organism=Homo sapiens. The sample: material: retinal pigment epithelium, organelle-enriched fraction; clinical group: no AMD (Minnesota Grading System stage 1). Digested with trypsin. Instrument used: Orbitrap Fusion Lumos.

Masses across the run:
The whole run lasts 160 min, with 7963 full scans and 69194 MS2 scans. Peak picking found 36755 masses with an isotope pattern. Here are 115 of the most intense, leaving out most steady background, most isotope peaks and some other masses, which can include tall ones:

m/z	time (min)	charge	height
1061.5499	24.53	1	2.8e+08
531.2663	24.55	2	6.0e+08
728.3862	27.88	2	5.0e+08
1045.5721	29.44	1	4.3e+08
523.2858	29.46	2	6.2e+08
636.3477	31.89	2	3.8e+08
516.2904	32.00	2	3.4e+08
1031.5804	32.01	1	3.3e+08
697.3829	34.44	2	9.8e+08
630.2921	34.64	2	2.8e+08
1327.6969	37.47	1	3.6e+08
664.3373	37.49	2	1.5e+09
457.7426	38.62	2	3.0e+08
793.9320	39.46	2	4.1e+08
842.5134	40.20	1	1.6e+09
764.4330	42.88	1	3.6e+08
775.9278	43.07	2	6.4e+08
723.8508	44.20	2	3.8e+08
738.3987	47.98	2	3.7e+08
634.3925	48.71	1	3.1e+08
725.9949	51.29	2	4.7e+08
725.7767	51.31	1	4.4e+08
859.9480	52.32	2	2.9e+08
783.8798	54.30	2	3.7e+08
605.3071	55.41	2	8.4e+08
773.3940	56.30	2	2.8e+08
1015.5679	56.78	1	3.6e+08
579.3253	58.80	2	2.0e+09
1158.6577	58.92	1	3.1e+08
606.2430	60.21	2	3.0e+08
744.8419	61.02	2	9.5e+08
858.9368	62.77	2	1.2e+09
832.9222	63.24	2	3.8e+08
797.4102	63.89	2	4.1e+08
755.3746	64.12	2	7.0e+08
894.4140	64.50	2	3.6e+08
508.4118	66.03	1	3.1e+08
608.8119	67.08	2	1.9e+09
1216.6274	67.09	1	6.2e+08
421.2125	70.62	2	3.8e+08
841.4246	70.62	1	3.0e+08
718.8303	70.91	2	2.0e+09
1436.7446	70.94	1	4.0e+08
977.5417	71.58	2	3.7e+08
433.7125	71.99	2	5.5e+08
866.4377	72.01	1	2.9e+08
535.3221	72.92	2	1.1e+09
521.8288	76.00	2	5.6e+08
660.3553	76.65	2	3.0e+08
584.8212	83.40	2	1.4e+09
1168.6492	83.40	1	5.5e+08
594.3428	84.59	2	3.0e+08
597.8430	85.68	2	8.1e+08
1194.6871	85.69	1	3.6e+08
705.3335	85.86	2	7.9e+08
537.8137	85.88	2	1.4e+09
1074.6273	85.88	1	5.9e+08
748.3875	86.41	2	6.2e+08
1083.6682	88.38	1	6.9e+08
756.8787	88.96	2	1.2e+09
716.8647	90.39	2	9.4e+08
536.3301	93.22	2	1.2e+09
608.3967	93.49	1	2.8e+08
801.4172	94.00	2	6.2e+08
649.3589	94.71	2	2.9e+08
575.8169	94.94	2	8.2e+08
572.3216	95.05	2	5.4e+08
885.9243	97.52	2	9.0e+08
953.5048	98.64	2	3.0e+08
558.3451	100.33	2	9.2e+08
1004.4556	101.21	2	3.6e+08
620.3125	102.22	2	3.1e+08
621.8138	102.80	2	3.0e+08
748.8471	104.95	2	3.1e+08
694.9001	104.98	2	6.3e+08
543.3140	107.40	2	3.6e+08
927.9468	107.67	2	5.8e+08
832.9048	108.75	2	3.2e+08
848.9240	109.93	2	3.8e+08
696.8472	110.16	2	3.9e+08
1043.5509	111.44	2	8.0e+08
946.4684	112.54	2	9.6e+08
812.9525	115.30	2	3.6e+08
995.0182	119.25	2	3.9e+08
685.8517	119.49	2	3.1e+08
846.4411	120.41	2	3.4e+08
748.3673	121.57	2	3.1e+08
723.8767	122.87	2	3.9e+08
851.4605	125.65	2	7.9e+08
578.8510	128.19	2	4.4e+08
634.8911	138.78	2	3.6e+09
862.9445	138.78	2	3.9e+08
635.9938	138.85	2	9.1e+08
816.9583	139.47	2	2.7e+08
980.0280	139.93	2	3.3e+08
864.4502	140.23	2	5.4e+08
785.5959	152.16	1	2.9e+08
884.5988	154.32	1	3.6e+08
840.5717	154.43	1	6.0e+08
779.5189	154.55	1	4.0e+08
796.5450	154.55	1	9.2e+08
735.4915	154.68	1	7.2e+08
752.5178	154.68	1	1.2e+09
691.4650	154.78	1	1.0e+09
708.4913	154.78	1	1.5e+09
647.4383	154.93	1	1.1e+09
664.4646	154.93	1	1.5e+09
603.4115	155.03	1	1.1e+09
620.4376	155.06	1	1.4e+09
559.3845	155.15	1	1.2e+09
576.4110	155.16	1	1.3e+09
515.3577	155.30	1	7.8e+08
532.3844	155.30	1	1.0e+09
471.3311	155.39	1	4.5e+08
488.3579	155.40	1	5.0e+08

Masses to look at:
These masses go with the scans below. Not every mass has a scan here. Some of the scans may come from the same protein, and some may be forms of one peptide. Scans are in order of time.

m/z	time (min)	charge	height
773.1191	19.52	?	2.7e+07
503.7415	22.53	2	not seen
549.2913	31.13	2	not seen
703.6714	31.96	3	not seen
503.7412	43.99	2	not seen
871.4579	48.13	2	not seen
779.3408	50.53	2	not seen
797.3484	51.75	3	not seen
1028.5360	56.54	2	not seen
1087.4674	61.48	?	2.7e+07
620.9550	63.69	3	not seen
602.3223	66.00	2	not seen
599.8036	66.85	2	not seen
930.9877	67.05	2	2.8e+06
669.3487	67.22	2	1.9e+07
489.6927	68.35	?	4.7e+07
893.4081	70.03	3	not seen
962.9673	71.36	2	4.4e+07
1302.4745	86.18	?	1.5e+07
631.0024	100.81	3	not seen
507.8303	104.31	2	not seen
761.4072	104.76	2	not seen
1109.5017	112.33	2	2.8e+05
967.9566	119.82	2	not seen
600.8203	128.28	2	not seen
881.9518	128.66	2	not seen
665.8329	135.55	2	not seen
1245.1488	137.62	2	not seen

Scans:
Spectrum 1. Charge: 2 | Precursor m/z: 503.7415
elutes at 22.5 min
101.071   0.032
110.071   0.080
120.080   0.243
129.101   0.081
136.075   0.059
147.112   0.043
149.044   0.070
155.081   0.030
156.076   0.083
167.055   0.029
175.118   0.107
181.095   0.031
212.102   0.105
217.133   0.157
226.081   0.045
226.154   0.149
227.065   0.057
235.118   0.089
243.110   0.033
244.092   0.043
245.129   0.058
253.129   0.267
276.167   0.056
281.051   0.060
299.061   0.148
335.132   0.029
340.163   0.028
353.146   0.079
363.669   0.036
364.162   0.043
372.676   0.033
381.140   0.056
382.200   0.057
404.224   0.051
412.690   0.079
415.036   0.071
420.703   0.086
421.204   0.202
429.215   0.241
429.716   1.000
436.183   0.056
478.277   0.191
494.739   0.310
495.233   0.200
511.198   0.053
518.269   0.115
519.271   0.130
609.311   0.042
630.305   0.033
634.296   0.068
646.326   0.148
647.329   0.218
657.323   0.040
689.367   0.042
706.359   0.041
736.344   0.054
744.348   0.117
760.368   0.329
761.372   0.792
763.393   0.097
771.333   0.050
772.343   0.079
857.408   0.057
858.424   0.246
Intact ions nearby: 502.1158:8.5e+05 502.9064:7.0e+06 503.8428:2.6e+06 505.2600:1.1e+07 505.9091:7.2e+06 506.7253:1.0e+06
Suggested sequence: QDGPMPKPH
Conf.: 0.99
Other contenders: -
Source protein: Vesicle-associated membrane protein-associated protein A (VAPA, Q9P0L0)
Ions assigned:
* 101.07 = a1+
* 110.07 = immonium H
* 156.08 = y1+
* 226.08 = b2-H2O+
* 227.07 = b2-NH3+
* 235.12 = y2-H2O+
* 244.09 = b2+
* 253.13 = y2+
* 381.14 = b4-NH3+
* 382.20 = y7++
* 478.28 = y4+
* 494.74 = p-H2O++
* 495.23 = p-NH3++
* 511.20 = b5-H2O+
* 609.31 = y5+
* 706.36 = y6+
* 736.34 = b7-H2O+
* 763.39 = y7+

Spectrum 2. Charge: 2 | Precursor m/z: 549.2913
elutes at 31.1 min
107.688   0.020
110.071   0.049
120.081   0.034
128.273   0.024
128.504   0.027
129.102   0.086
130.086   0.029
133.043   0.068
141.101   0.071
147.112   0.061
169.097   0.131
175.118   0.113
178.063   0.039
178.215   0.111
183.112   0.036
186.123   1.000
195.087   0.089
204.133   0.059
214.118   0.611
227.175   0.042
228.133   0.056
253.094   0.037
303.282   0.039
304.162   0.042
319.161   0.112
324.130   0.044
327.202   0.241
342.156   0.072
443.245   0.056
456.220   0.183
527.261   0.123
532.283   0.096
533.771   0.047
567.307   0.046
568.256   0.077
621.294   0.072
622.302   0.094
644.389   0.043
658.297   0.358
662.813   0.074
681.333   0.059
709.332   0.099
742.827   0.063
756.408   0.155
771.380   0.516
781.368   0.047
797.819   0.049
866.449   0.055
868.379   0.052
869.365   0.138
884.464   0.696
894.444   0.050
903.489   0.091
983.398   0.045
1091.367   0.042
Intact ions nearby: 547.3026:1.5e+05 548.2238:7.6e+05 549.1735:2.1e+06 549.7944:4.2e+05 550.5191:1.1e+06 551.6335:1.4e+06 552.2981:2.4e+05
Suggested sequence: NVILMAHDGK
Conf.: 0.99
Other contenders: -
Source protein: WD repeat-containing protein 7 (WDR7, Q9Y4E6)
Ions assigned:
* 110.07 = immonium H
* 129.10 = y1-H2O+
* 130.09 = y1-NH3+
* 147.11 = y1+
* 186.12 = a2+
* 204.13 = y2+
* 214.12 = b2+
* 227.18 = int IL
* 253.09 = int HD
* 319.16 = y3+
* 324.13 = int AHD
* 327.20 = b3+
* 456.22 = y4+
* 527.26 = y5+
* 658.30 = y6+
* 771.38 = y7+
* 866.45 = y8-H2O+
* 884.46 = y8+
* 894.44 = b8+

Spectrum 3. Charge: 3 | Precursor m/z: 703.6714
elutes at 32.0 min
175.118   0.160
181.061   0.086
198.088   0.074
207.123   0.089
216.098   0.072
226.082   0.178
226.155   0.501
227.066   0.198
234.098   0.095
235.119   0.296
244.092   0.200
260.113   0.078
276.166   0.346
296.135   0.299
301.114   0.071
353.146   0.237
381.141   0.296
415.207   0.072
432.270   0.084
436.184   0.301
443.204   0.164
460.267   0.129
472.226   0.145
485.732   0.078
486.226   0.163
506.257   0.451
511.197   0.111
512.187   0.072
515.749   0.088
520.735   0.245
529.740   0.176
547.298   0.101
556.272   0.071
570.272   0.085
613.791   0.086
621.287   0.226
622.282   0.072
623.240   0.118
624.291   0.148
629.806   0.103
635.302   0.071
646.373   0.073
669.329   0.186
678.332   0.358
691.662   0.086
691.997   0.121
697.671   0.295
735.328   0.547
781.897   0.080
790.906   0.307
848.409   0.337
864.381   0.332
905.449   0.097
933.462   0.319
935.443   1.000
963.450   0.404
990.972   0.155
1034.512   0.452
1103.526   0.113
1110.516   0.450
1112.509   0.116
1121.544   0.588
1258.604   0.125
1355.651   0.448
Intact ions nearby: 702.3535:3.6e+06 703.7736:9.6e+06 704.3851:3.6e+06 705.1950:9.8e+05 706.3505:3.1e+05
Compared with scan 1, this peptide measures about 1102.52 Da heavier. Shared peaks include scan 1's b2+. Shifted by that mass, divided by the ion's charge: that scan's y1+ to 1258.60 (y11+ here), y2+ to 1355.65 (y12+ here), y7++ to 933.46 (y17++ here).
Suggested sequence: QDGPMPKPHSVSLNDTETR
Conf.: 0.99
Other contenders: -
Source protein: Vesicle-associated membrane protein-associated protein A (VAPA, Q9P0L0)
Ions assigned:
* 175.12 = y1+
* 207.12 = int PH-CO
* 216.10 = a2+
* 226.08 = b2-H2O+
* 226.16 = int PK
* 227.07 = b2-NH3+
* 235.12 = int PH
* 244.09 = b2+
* 276.17 = y2+
* 301.11 = b3+
* 381.14 = b4-NH3+
* 460.27 = int PKPH
* 485.73 = b9-H2O++
* 486.23 = b9-NH3++
* 506.26 = y4+
* 511.20 = b5-H2O+
* 512.19 = b5-NH3+
* 529.74 = b10-NH3++
* 547.30 = int PKPHS
* 621.29 = y5+
* 629.81 = y11++
* 669.33 = y12-H2O++
* 678.33 = y12++
* 697.67 = p-H2O+++
* 735.33 = y6+
* 781.90 = y14-H2O++
* 790.91 = y14++
* 848.41 = y7+
* 933.46 = y17++
* 935.44 = y8+
* 990.97 = y18++
* 1034.51 = y9+
* 1103.53 = y10-H2O+
* 1121.54 = y10+
* 1258.60 = y11+
* 1355.65 = y12+

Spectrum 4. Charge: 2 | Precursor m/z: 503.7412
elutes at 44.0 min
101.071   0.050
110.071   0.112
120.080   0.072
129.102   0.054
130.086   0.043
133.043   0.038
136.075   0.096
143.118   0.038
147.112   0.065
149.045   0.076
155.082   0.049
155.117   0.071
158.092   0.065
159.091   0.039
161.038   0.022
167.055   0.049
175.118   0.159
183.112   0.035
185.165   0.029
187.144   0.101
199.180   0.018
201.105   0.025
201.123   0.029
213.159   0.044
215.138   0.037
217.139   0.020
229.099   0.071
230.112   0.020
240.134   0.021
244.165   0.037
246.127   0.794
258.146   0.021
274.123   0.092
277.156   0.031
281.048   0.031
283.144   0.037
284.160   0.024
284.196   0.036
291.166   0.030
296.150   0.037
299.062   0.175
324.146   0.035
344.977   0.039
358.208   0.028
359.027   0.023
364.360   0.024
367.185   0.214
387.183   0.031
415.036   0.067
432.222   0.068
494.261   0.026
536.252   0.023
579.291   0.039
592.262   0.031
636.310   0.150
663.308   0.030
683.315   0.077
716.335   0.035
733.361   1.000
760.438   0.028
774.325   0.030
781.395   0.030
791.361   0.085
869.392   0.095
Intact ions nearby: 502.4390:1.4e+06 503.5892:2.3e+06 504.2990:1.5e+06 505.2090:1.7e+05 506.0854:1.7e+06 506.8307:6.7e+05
Suggested sequence: C(+57.02)LPGFAGER
Conf.: 0.99
Other contenders: -
Source protein: Neurogenic locus notch homolog protein 2 (NOTCH2, Q04721)
Ions assigned:
* 120.08 = immonium F
* 133.04 = a1+
* 155.08 = int PG
* 158.09 = y1-NH3+
* 175.12 = y1+
* 246.13 = a2+
* 274.12 = b2+
* 367.19 = y7++
* 432.22 = y4+
* 579.29 = y5+
* 636.31 = y6+
* 716.34 = y7-NH3+
* 733.36 = y7+

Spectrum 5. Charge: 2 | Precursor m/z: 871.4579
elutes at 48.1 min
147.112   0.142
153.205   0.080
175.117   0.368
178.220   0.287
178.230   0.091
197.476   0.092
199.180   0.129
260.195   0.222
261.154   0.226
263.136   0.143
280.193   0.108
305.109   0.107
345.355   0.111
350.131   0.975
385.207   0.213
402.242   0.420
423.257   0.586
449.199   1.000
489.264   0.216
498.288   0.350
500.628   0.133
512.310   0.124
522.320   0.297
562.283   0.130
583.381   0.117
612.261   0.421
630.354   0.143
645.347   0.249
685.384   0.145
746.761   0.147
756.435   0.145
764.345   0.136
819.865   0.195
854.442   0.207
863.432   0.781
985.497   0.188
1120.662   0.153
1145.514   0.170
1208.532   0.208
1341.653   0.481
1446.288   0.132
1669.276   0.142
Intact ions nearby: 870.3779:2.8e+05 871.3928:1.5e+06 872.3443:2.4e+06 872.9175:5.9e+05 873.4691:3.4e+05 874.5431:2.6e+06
Suggested sequence: no peptide assigned

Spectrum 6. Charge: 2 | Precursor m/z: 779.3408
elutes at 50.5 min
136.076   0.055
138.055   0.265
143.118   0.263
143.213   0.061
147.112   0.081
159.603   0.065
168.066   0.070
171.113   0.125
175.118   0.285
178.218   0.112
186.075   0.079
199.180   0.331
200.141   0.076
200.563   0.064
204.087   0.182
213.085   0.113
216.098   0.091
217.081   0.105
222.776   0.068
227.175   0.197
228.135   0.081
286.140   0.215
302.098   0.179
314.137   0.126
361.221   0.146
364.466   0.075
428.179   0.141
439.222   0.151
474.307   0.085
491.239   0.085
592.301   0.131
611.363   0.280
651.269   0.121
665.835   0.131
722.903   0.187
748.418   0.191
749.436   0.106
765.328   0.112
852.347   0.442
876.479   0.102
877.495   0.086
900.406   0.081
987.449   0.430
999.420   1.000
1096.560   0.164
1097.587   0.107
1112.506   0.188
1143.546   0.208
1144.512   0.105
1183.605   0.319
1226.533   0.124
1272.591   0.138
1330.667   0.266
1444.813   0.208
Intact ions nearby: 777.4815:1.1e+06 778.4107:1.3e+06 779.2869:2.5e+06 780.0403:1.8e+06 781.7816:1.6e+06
Suggested sequence: ETTNIFSNC(+57.02)GC(+57.02)VR
Conf.: 0.99
Other contenders: -
Source protein: Ataxin-10 (ATXN10, Q9UBB4)
Ions assigned:
* 175.12 = y1+
* 213.09 = b2-H2O+
* 314.14 = b3-H2O+
* 428.18 = b4-H2O+
* 491.24 = y4+
* 651.27 = y5+
* 765.33 = y6+
* 852.35 = y7+
* 999.42 = y8+
* 1112.51 = y9+
* 1226.53 = y10+

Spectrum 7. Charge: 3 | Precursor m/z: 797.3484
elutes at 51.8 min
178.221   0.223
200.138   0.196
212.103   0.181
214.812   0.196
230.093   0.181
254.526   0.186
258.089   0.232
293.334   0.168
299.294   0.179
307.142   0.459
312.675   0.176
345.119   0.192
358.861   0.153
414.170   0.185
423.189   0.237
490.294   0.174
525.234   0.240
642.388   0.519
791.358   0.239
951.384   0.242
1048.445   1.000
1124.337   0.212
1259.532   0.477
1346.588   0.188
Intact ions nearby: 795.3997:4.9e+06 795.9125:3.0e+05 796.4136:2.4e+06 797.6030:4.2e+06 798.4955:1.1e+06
Suggested sequence: NC(+57.02)QTVLAPC(+57.02)SPNPC(+57.02)ENAAVC(+57.02)K
Conf.: 0.90
Other contenders: -
Source protein: Neurogenic locus notch homolog protein 2 (NOTCH2, Q04721)
Ions assigned:
* 230.09 = int PC(+57.02)-CO
* 258.09 = int PC(+57.02)
* 307.14 = y2+
* 345.12 = int PC(+57.02)S
* 791.36 = y7+
* 951.38 = y8+
* 1048.45 = y9+
* 1259.53 = y11+
* 1346.59 = y12+

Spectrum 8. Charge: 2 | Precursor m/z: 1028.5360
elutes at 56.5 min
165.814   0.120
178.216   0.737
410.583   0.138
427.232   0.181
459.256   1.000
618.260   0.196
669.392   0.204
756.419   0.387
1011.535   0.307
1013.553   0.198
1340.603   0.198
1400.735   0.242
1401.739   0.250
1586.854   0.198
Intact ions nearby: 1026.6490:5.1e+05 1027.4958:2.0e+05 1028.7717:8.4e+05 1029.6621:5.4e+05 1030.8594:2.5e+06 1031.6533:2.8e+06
Suggested sequence: TPN(+0.98)RSVSSNVASVSPIPAGSK
Conf.: 0.80
Other contenders: TPNRSVSSN(+0.98)VASVSPIPAGSK (0.10)
Source protein: Cytoplasmic dynein 1 light intermediate chain 1 (DYNC1LI1, Q9Y6G9)
Ions assigned (first sequence):
* 459.26 = y5+
* 669.39 = y7+
* 756.42 = y8+
* 1013.55 = y11+
* 1400.74 = y15+
* 1401.74 = y15+ isotope
* 1586.85 = y17+

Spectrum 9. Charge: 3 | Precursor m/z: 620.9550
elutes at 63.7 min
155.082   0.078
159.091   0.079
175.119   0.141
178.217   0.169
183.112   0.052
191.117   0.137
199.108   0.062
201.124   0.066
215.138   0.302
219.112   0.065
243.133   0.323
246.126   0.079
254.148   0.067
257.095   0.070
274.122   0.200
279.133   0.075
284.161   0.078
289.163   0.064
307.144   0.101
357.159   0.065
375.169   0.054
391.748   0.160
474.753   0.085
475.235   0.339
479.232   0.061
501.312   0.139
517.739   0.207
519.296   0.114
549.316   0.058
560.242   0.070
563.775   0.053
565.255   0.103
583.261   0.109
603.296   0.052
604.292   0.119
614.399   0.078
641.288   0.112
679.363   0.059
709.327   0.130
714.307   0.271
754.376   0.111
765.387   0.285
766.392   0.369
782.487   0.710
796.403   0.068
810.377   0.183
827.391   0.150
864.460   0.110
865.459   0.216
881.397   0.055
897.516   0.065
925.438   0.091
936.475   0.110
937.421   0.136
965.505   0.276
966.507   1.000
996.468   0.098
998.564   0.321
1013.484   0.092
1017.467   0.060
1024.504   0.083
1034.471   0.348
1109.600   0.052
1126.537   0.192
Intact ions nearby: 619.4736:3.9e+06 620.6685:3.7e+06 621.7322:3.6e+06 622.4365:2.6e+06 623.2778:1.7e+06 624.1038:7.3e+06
Suggested sequence: GGHMSLMLPGYNQPAC(+57.02)K
Conf.: 0.90
Other contenders: -
Source protein: WD repeat-containing protein 7 (WDR7, Q9Y4E6)
Ions assigned:
* 307.14 = y2+
* 475.24 = y4+
* 517.74 = y9++
* 565.26 = b6-H2O+
* 583.26 = b6+
* 603.30 = y5+
* 714.31 = b7+
* 827.39 = b8+
* 937.42 = y8+
* 1034.47 = y9+
Probable second peptide in the scan: LETDPAIVINR/2 at m/z 620.85, with y1+ 175.12, b2+ 243.13, y2+ 289.16, y4+ 501.31, y5+ 614.40, y7+ 782.49, y8+ 897.52, y9+ 998.56

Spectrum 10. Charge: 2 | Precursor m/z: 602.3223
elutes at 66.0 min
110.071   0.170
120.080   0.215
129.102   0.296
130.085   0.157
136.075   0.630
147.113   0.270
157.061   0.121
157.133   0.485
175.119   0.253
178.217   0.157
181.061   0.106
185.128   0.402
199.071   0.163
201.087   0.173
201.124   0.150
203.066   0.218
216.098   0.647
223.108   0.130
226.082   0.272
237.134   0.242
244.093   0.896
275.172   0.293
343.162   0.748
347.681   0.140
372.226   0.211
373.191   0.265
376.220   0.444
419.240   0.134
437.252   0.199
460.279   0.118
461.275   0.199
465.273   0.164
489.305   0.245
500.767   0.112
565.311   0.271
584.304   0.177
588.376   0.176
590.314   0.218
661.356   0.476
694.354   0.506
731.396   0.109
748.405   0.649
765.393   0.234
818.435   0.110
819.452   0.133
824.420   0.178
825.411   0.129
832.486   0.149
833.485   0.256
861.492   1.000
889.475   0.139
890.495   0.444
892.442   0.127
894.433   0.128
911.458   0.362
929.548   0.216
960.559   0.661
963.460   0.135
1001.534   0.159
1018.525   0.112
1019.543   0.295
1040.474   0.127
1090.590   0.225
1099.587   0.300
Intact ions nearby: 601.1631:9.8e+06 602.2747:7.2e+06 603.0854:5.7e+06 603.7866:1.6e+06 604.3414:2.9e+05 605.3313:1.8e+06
Suggested sequence: NEVLC(+57.02)VLTQK
Conf.: 0.99
Other contenders: -
Source protein: Gasdermin-E (GSDME, O60443)
Ions assigned:
* 129.10 = y1-H2O+
* 130.09 = y1-NH3+
* 147.11 = y1+
* 216.10 = a2+
* 226.08 = b2-H2O+
* 244.09 = b2+
* 275.17 = y2+
* 343.16 = b3+
* 373.19 = int VLC(+57.02)
* 376.22 = y3+
* 489.31 = y4+
* 588.38 = y5+
* 748.41 = y6+
* 861.49 = y7+
* 911.46 = b8-H2O+
* 960.56 = y8+

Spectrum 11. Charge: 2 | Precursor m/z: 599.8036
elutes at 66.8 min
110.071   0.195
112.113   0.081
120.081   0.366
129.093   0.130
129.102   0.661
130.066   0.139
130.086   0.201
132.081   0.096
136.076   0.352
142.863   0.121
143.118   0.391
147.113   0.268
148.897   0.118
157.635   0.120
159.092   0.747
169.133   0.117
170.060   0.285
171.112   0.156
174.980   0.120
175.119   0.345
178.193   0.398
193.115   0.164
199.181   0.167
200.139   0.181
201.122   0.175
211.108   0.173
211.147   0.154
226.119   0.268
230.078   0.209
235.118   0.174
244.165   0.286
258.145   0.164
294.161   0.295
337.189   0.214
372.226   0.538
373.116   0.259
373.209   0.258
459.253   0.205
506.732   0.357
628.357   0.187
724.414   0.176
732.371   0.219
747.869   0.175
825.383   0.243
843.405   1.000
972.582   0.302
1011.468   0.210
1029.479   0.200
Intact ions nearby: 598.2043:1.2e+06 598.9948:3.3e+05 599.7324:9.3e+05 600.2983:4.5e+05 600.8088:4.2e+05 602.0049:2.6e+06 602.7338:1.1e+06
Suggested sequence: no reliable match

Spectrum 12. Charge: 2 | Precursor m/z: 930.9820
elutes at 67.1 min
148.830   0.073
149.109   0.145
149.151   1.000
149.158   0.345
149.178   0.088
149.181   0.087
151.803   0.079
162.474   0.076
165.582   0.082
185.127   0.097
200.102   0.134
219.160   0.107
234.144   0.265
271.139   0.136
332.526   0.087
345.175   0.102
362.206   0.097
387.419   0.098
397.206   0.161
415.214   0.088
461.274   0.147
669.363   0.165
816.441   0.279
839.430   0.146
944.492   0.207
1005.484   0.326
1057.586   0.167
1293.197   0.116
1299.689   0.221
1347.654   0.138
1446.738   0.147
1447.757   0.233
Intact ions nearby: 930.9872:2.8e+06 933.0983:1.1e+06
Suggested sequence: IATEFNQLQFHAVQSK
Conf.: 0.99
Other contenders: -
Source protein: Conserved oligomeric Golgi complex subunit 2 (COG2, Q14746)
Ions assigned:
* 185.13 = b2+
* 234.14 = y2+
* 345.18 = y3-NH3+
* 362.21 = y3+
* 397.21 = b4-H2O+
* 415.21 = b4+
* 461.27 = y4+
* 669.36 = y6+
* 816.44 = y7+
* 944.49 = y8+
* 1057.59 = y9+
* 1299.69 = y11+
* 1446.74 = y12+

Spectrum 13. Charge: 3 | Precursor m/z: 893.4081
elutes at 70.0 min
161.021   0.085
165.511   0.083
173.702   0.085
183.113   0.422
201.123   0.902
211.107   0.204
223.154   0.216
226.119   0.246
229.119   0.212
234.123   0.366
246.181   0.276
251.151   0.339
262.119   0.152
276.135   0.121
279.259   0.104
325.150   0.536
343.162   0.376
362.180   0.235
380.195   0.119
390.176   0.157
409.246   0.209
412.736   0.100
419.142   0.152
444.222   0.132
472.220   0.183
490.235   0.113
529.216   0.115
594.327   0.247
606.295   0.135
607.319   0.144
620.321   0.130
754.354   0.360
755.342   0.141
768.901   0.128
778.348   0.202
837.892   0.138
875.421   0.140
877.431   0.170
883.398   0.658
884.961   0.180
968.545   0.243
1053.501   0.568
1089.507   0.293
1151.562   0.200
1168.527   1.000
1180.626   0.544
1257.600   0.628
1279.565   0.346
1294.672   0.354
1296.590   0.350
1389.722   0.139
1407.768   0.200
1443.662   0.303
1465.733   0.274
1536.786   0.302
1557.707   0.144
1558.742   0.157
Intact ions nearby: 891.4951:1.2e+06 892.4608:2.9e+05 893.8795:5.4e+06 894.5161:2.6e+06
Suggested sequence: FNIDYTIHFIEEMMPENFC(+57.02)VK isolated at M+1
Conf.: 0.45
Other contenders: something else (0.55)
Source protein: Ribonuclease 3 (DROSHA, Q9NRR4), if the peptide is right
Ions assigned:
* 234.12 = a2+
* 246.18 = y2+
* 262.12 = b2+
* 390.18 = y6-NH3++
* 472.22 = b4-H2O+
* 490.24 = b4+
* 754.35 = b6+
* 755.34 = y12-NH3++
* 778.35 = y6-H2O+
* 875.42 = y7-H2O+
* 1151.56 = b9+

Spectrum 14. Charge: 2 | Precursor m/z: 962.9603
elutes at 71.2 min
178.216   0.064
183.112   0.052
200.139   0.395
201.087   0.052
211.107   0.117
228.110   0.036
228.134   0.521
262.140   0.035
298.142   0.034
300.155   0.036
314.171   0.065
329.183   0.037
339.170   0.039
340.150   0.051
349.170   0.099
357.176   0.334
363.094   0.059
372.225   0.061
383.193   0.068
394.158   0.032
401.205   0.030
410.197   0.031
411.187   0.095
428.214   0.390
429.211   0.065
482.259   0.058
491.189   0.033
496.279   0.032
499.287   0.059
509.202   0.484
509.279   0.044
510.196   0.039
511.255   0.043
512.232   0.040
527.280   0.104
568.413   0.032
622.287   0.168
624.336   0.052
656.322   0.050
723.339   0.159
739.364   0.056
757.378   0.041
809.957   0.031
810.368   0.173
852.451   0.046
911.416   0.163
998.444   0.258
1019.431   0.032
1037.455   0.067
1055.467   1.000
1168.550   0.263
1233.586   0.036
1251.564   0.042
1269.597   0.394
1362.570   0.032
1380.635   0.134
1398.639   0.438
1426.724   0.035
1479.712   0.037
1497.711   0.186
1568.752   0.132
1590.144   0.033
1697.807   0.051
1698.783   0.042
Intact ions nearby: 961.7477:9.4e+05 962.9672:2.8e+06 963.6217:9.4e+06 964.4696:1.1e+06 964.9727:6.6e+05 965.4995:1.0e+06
Suggested sequence: NLEAVETLGSTSTIC(+57.02)SDK
Conf.: 0.99
Other contenders: -
Source protein: Sodium/potassium-transporting ATPase subunit alpha-1 (ATP1A1, P05023) (or a close relative)
Ions assigned:
* 200.14 = a2+
* 201.09 = int EA
* 211.11 = b2-NH3+
* 228.13 = b2+
* 262.14 = y2+
* 300.16 = int EAV
* 314.17 = int LEA
* 329.18 = a3+
* 339.17 = b3-H2O+
* 340.15 = b3-NH3+
* 349.17 = y3+
* 357.18 = b3+
* 363.09 = int C(+57.02)SD
* 401.21 = int AVET
* 411.19 = b4-NH3+
* 428.21 = b4+
* 491.19 = y4-H2O+
* 499.29 = a5+
* 509.20 = y4+
* 527.28 = b5+
* 622.29 = y5+
* 656.32 = b6+
* 723.34 = y6+
* 739.36 = b7-H2O+
* 757.38 = b7+
* 810.37 = y7+
* 852.45 = b8-H2O+
* 911.42 = y8+
* 998.44 = y9+
* 1037.46 = y10-H2O+
* 1055.47 = y10+
* 1168.55 = y11+
* 1269.60 = y12+
* 1380.64 = y13-H2O+
* 1398.64 = y13+
* 1479.71 = y14-H2O+
* 1497.71 = y14+
* 1568.75 = y15+
* 1697.81 = y16+

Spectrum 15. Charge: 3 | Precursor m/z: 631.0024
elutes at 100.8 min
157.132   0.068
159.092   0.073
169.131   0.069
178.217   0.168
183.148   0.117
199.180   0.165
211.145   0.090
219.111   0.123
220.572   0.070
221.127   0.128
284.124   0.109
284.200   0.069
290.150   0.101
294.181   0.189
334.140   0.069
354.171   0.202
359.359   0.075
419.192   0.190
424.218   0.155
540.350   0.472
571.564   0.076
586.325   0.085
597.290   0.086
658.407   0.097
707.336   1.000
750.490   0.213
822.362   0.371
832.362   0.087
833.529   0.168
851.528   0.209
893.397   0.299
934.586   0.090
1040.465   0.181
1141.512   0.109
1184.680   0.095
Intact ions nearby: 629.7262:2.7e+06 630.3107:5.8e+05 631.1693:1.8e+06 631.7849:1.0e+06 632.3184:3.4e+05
Suggested sequence: KQGLLPLTFADPADYNK
Conf.: 0.90
Other contenders: -
Source protein: Aconitate hydratase, mitochondrial (ACO2, Q99798)
Ions assigned:
* 183.15 = int LP-CO
* 211.15 = int LP
* 219.11 = int FA
* 284.12 = int ADP
* 334.14 = int FAD
* 354.17 = y6++
* 424.22 = y3+
* 540.35 = b5+
* 707.34 = y6+
* 750.49 = b7+
* 822.36 = y7+
* 833.53 = b8-H2O+
* 851.53 = b8+
* 893.40 = y8+
* 1040.47 = y9+
* 1141.51 = y10+
* 1184.68 = b11+

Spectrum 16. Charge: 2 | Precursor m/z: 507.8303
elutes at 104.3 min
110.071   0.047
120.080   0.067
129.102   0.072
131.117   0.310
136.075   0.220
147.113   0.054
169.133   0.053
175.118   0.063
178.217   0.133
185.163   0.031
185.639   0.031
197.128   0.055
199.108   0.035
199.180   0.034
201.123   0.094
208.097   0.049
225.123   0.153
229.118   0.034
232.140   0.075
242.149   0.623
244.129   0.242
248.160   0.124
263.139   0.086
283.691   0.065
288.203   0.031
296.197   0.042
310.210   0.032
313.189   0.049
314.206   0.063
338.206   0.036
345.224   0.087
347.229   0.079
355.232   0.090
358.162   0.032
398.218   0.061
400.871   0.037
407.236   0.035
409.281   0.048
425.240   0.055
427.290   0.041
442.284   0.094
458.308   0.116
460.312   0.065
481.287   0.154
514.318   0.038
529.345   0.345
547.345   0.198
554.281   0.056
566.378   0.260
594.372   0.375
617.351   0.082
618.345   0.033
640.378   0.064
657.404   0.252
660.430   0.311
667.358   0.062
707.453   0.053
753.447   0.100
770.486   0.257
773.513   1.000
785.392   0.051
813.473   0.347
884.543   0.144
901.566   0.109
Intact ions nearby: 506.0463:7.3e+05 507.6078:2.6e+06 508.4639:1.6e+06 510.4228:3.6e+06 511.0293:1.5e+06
Suggested sequence: LQLLSLVTK
Conf.: 0.99
Other contenders: -
Source protein: Gasdermin-E (GSDME, O60443)
Ions assigned:
* 129.10 = y1-H2O+
* 147.11 = y1+
* 201.12 = int LS
* 225.12 = b2-NH3+
* 242.15 = b2+
* 248.16 = y2+
* 296.20 = int LLS-H2O
* 314.21 = int LLS
* 338.21 = b3-NH3+
* 347.23 = y3+
* 355.23 = b3+
* 427.29 = int LLSL
* 442.28 = y8-H2O++
* 460.31 = y4+
* 547.35 = y5+
* 660.43 = y6+
* 773.51 = y7+
* 884.54 = y8-NH3+
* 901.57 = y8+
Probable second peptide in the scan: SGVLQALLGR/2 at m/z 507.31, with y1+ 175.12, y2+ 232.14, b3+ 244.13, y3+ 345.22, y4+ 458.31, y5+ 529.35, y6+ 657.40, y7+ 770.49

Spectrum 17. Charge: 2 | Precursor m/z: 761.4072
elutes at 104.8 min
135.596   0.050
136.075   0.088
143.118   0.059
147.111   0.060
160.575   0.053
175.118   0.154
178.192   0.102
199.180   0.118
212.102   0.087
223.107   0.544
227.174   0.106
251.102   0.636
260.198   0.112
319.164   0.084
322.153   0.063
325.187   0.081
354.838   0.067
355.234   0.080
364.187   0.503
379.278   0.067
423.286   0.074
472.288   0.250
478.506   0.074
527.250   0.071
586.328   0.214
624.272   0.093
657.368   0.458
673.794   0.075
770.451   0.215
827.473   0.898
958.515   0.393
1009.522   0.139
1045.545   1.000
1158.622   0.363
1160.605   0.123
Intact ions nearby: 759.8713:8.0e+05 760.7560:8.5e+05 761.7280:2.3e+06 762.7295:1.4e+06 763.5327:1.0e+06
Suggested sequence: SYLLSMGIANPVTR
Conf.: 0.99
Other contenders: -
Source protein: Vacuolar protein-sorting-associated protein 36 (VPS36, Q86VN1)
Ions assigned:
* 136.08 = immonium Y
* 175.12 = y1+
* 199.18 = int LL-CO
* 212.10 = int NP
* 223.11 = a2+
* 227.17 = int LL
* 251.10 = b2+
* 364.19 = b3+
* 472.29 = y4+
* 586.33 = y5+
* 657.37 = y6+
* 770.45 = y7+
* 827.47 = y8+
* 958.52 = y9+
* 1045.55 = y10+
* 1158.62 = y11+

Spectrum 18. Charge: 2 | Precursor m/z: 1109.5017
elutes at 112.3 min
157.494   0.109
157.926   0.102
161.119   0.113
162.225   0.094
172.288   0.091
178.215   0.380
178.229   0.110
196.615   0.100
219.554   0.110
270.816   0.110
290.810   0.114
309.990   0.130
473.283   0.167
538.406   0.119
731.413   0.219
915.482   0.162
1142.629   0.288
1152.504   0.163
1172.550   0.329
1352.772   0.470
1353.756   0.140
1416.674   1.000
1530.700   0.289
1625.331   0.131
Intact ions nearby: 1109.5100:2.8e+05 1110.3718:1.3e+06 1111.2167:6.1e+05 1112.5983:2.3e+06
Suggested sequence: SSSPNNTNPFGSTFC(+57.02)FGLQR
Conf.: 0.60
Other contenders: something else (0.40)
Source protein: Phagosome assembly factor 1 (PHAF1, Q9BSU1), if the peptide is right
Ions assigned:
* 473.28 = y4+
* 1172.55 = y10+
* 1416.67 = y12+
* 1530.70 = y13+

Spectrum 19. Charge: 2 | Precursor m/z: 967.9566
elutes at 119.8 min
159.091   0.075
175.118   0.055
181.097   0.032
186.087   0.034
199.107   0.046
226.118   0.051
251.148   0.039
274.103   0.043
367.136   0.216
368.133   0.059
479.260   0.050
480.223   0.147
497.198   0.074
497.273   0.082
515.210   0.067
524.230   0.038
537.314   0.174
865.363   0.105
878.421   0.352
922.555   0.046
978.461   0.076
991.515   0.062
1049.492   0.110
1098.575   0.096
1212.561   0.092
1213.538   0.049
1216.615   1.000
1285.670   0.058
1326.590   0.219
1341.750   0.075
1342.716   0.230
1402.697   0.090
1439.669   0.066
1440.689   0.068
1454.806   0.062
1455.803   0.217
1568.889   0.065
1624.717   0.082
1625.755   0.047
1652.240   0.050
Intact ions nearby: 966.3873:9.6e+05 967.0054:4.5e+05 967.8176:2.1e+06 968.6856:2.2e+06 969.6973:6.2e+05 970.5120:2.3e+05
Suggested sequence: STSEGAWPQLPSGLSMMR
Conf.: 0.90
Other contenders: -
Source protein: Gasdermin-D (GSDMD, P57764)
Ions assigned:
* 159.09 = immonium W
* 175.12 = y1+
* 274.10 = int SEG
* 515.21 = b6-H2O+
* 524.23 = y4+
* 878.42 = y8+
* 1216.62 = y11+
* 1402.70 = y12+
Probable second peptide in the scan: DNHLLGTFDLTGIPPAPR/2 at m/z 967.51, with b3+ 367.14, b4+ 480.22, y5+ 537.31, y14+ 1454.81

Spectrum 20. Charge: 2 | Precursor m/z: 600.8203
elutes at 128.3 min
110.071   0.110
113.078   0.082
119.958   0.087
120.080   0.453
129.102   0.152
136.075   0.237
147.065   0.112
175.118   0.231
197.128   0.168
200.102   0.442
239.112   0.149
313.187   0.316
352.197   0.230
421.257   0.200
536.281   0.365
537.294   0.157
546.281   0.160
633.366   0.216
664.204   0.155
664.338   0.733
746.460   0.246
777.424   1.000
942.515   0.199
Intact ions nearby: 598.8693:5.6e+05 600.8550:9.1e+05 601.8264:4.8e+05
Suggested sequence: (-17.03)-QIAQLQDFVR
Conf.: 0.99
Other contenders: -
Source protein: Syntaxin-5 (STX5, Q13190)
Ions assigned:
* 120.08 = immonium F
* 175.12 = y1+
* 197.13 = a2+
* 200.10 = int AQ
* 313.19 = int IAQ
* 421.26 = y3+
* 536.28 = y4+
* 664.34 = y5+
* 777.42 = y6+

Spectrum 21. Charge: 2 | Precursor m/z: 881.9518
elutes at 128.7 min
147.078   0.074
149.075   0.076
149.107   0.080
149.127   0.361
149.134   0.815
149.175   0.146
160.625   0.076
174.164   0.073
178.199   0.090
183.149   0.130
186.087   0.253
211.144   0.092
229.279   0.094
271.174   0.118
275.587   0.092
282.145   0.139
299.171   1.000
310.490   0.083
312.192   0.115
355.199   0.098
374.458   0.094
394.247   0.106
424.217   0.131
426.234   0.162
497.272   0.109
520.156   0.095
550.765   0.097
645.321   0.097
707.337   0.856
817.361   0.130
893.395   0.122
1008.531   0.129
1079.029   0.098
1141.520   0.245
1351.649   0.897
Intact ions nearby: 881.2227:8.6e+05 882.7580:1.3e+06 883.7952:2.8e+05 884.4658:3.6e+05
Relative to scan 15, this peptide measures about 128.10 Da lighter. Shared peaks include that scan's y3+, y6+, y8+ and y10+.
Suggested sequence: QGLLPLTFADPADYNK
Conf.: 0.90
Other contenders: -
Source protein: Aconitate hydratase, mitochondrial (ACO2, Q99798)
Ions assigned:
* 183.15 = int LP-CO
* 186.09 = b2+
* 211.14 = int LP
* 271.17 = a3+
* 282.15 = b3-NH3+
* 299.17 = b3+
* 312.19 = int PLT
* 394.25 = b4-H2O+
* 424.22 = y3+
* 645.32 = int PLTFAD
* 707.34 = y6+
* 893.40 = y8+
* 1141.52 = y10+
* 1351.65 = y12+

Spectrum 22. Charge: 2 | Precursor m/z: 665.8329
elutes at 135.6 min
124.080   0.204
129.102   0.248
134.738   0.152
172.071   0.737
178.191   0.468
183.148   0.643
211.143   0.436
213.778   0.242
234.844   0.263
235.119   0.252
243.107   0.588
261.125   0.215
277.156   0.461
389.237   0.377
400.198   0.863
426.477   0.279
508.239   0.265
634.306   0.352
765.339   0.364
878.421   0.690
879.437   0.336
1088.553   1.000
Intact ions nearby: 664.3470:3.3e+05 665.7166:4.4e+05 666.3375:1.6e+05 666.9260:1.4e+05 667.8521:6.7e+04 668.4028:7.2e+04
Suggested sequence: NGAPIIMSFPHF
Conf.: 0.99
Other contenders: -
Source protein: Lysosome membrane protein 2 (SCARB2, Q14108)
Ions assigned:
* 172.07 = b2+
* 183.15 = int PI-CO
* 211.14 = int PI
* 235.12 = int PH
* 243.11 = b3+
* 400.20 = y3+
* 634.31 = y5+
* 765.34 = y6+
* 878.42 = y7+
* 1088.55 = y9+

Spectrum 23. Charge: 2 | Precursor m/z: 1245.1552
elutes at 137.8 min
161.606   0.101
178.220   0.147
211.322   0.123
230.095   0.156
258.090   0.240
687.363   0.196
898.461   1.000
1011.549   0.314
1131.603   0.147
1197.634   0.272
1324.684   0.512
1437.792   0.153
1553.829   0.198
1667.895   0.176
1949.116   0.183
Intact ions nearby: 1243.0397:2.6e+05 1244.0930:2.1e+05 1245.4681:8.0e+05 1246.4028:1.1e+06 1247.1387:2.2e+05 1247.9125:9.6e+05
Suggested sequence: LNPC(+57.02)PAGIIDQLSVIPNSNEPLK
Conf.: 0.90
Other contenders: -
Source protein: WD repeat-containing protein 7 (WDR7, Q9Y4E6)
Ions assigned:
* 230.10 = int PC(+57.02)-CO
* 258.09 = int PC(+57.02)
* 687.36 = y6+
* 898.46 = y8+
* 1011.55 = y9+
* 1131.60 = y21++
* 1197.63 = y11+
* 1553.83 = y14+

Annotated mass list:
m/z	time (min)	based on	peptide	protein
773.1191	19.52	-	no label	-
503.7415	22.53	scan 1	QDGPMPKPH	VAPA
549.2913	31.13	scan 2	NVILMAHDGK	WDR7
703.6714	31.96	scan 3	QDGPMPKPHSVSLNDTETR	VAPA
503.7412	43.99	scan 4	C(+57.02)LPGFAGER	NOTCH2
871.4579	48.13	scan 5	no label	-
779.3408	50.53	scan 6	ETTNIFSNC(+57.02)GC(+57.02)VR	ATXN10
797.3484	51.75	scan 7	NC(+57.02)QTVLAPC(+57.02)SPNPC(+57.02)ENAAVC(+57.02)K	NOTCH2
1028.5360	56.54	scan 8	TPN(+0.98)RSVSSNVASVSPIPAGSK (uncertain)	DYNC1LI1
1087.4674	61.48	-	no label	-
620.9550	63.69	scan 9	GGHMSLMLPGYNQPAC(+57.02)K	WDR7
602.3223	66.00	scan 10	NEVLC(+57.02)VLTQK	GSDME
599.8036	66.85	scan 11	no label	-
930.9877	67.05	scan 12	IATEFNQLQFHAVQSK	COG2
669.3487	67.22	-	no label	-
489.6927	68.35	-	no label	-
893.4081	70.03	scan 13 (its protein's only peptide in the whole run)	FNIDYTIHFIEEMMPENFC(+57.02)VK isolated at M+1 (only a guess)	DROSHA, if the peptide is right (rests on one peptide)
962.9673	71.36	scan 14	NLEAVETLGSTSTIC(+57.02)SDK	ATP1A1 (or a close relative)
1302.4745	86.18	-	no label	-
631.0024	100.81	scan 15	KQGLLPLTFADPADYNK	ACO2
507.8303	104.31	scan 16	LQLLSLVTK	GSDME
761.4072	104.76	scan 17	SYLLSMGIANPVTR	VPS36
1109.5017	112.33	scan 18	SSSPNNTNPFGSTFC(+57.02)FGLQR (uncertain)	PHAF1, if the peptide is right
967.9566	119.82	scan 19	STSEGAWPQLPSGLSMMR	GSDMD
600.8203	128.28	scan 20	(-17.03)-QIAQLQDFVR	STX5
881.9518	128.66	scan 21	QGLLPLTFADPADYNK	ACO2
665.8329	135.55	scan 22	NGAPIIMSFPHF	SCARB2
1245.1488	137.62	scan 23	LNPC(+57.02)PAGIIDQLSVIPNSNEPLK	WDR7

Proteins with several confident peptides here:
- Scans 1 and 3: 2 peptides of Vesicle-associated membrane protein-associated protein A (VAPA, Q9P0L0). These scans cover residues 155-173 of its 249 residues.
- Scans 2, 9 and 23: 3 peptides of WD repeat-containing protein 7 (WDR7, Q9Y4E6). These scans cover residues 386-408, 841-857 and 1475-1484 of its 1490 residues.
- Scans 4 and 7: 2 peptides of Neurogenic locus notch homolog protein 2 (NOTCH2, Q04721). These scans cover residues 829-849 and 1252-1260 of its 2471 residues.
- Scans 10 and 16: 2 peptides of Gasdermin-E (GSDME, O60443). These scans cover residues 31-39 and 152-161 of its 496 residues.
- Scans 15 and 21: 2 peptides of Aconitate hydratase, mitochondrial (ACO2, Q99798). These scans cover residues 701-717 of its 780 residues.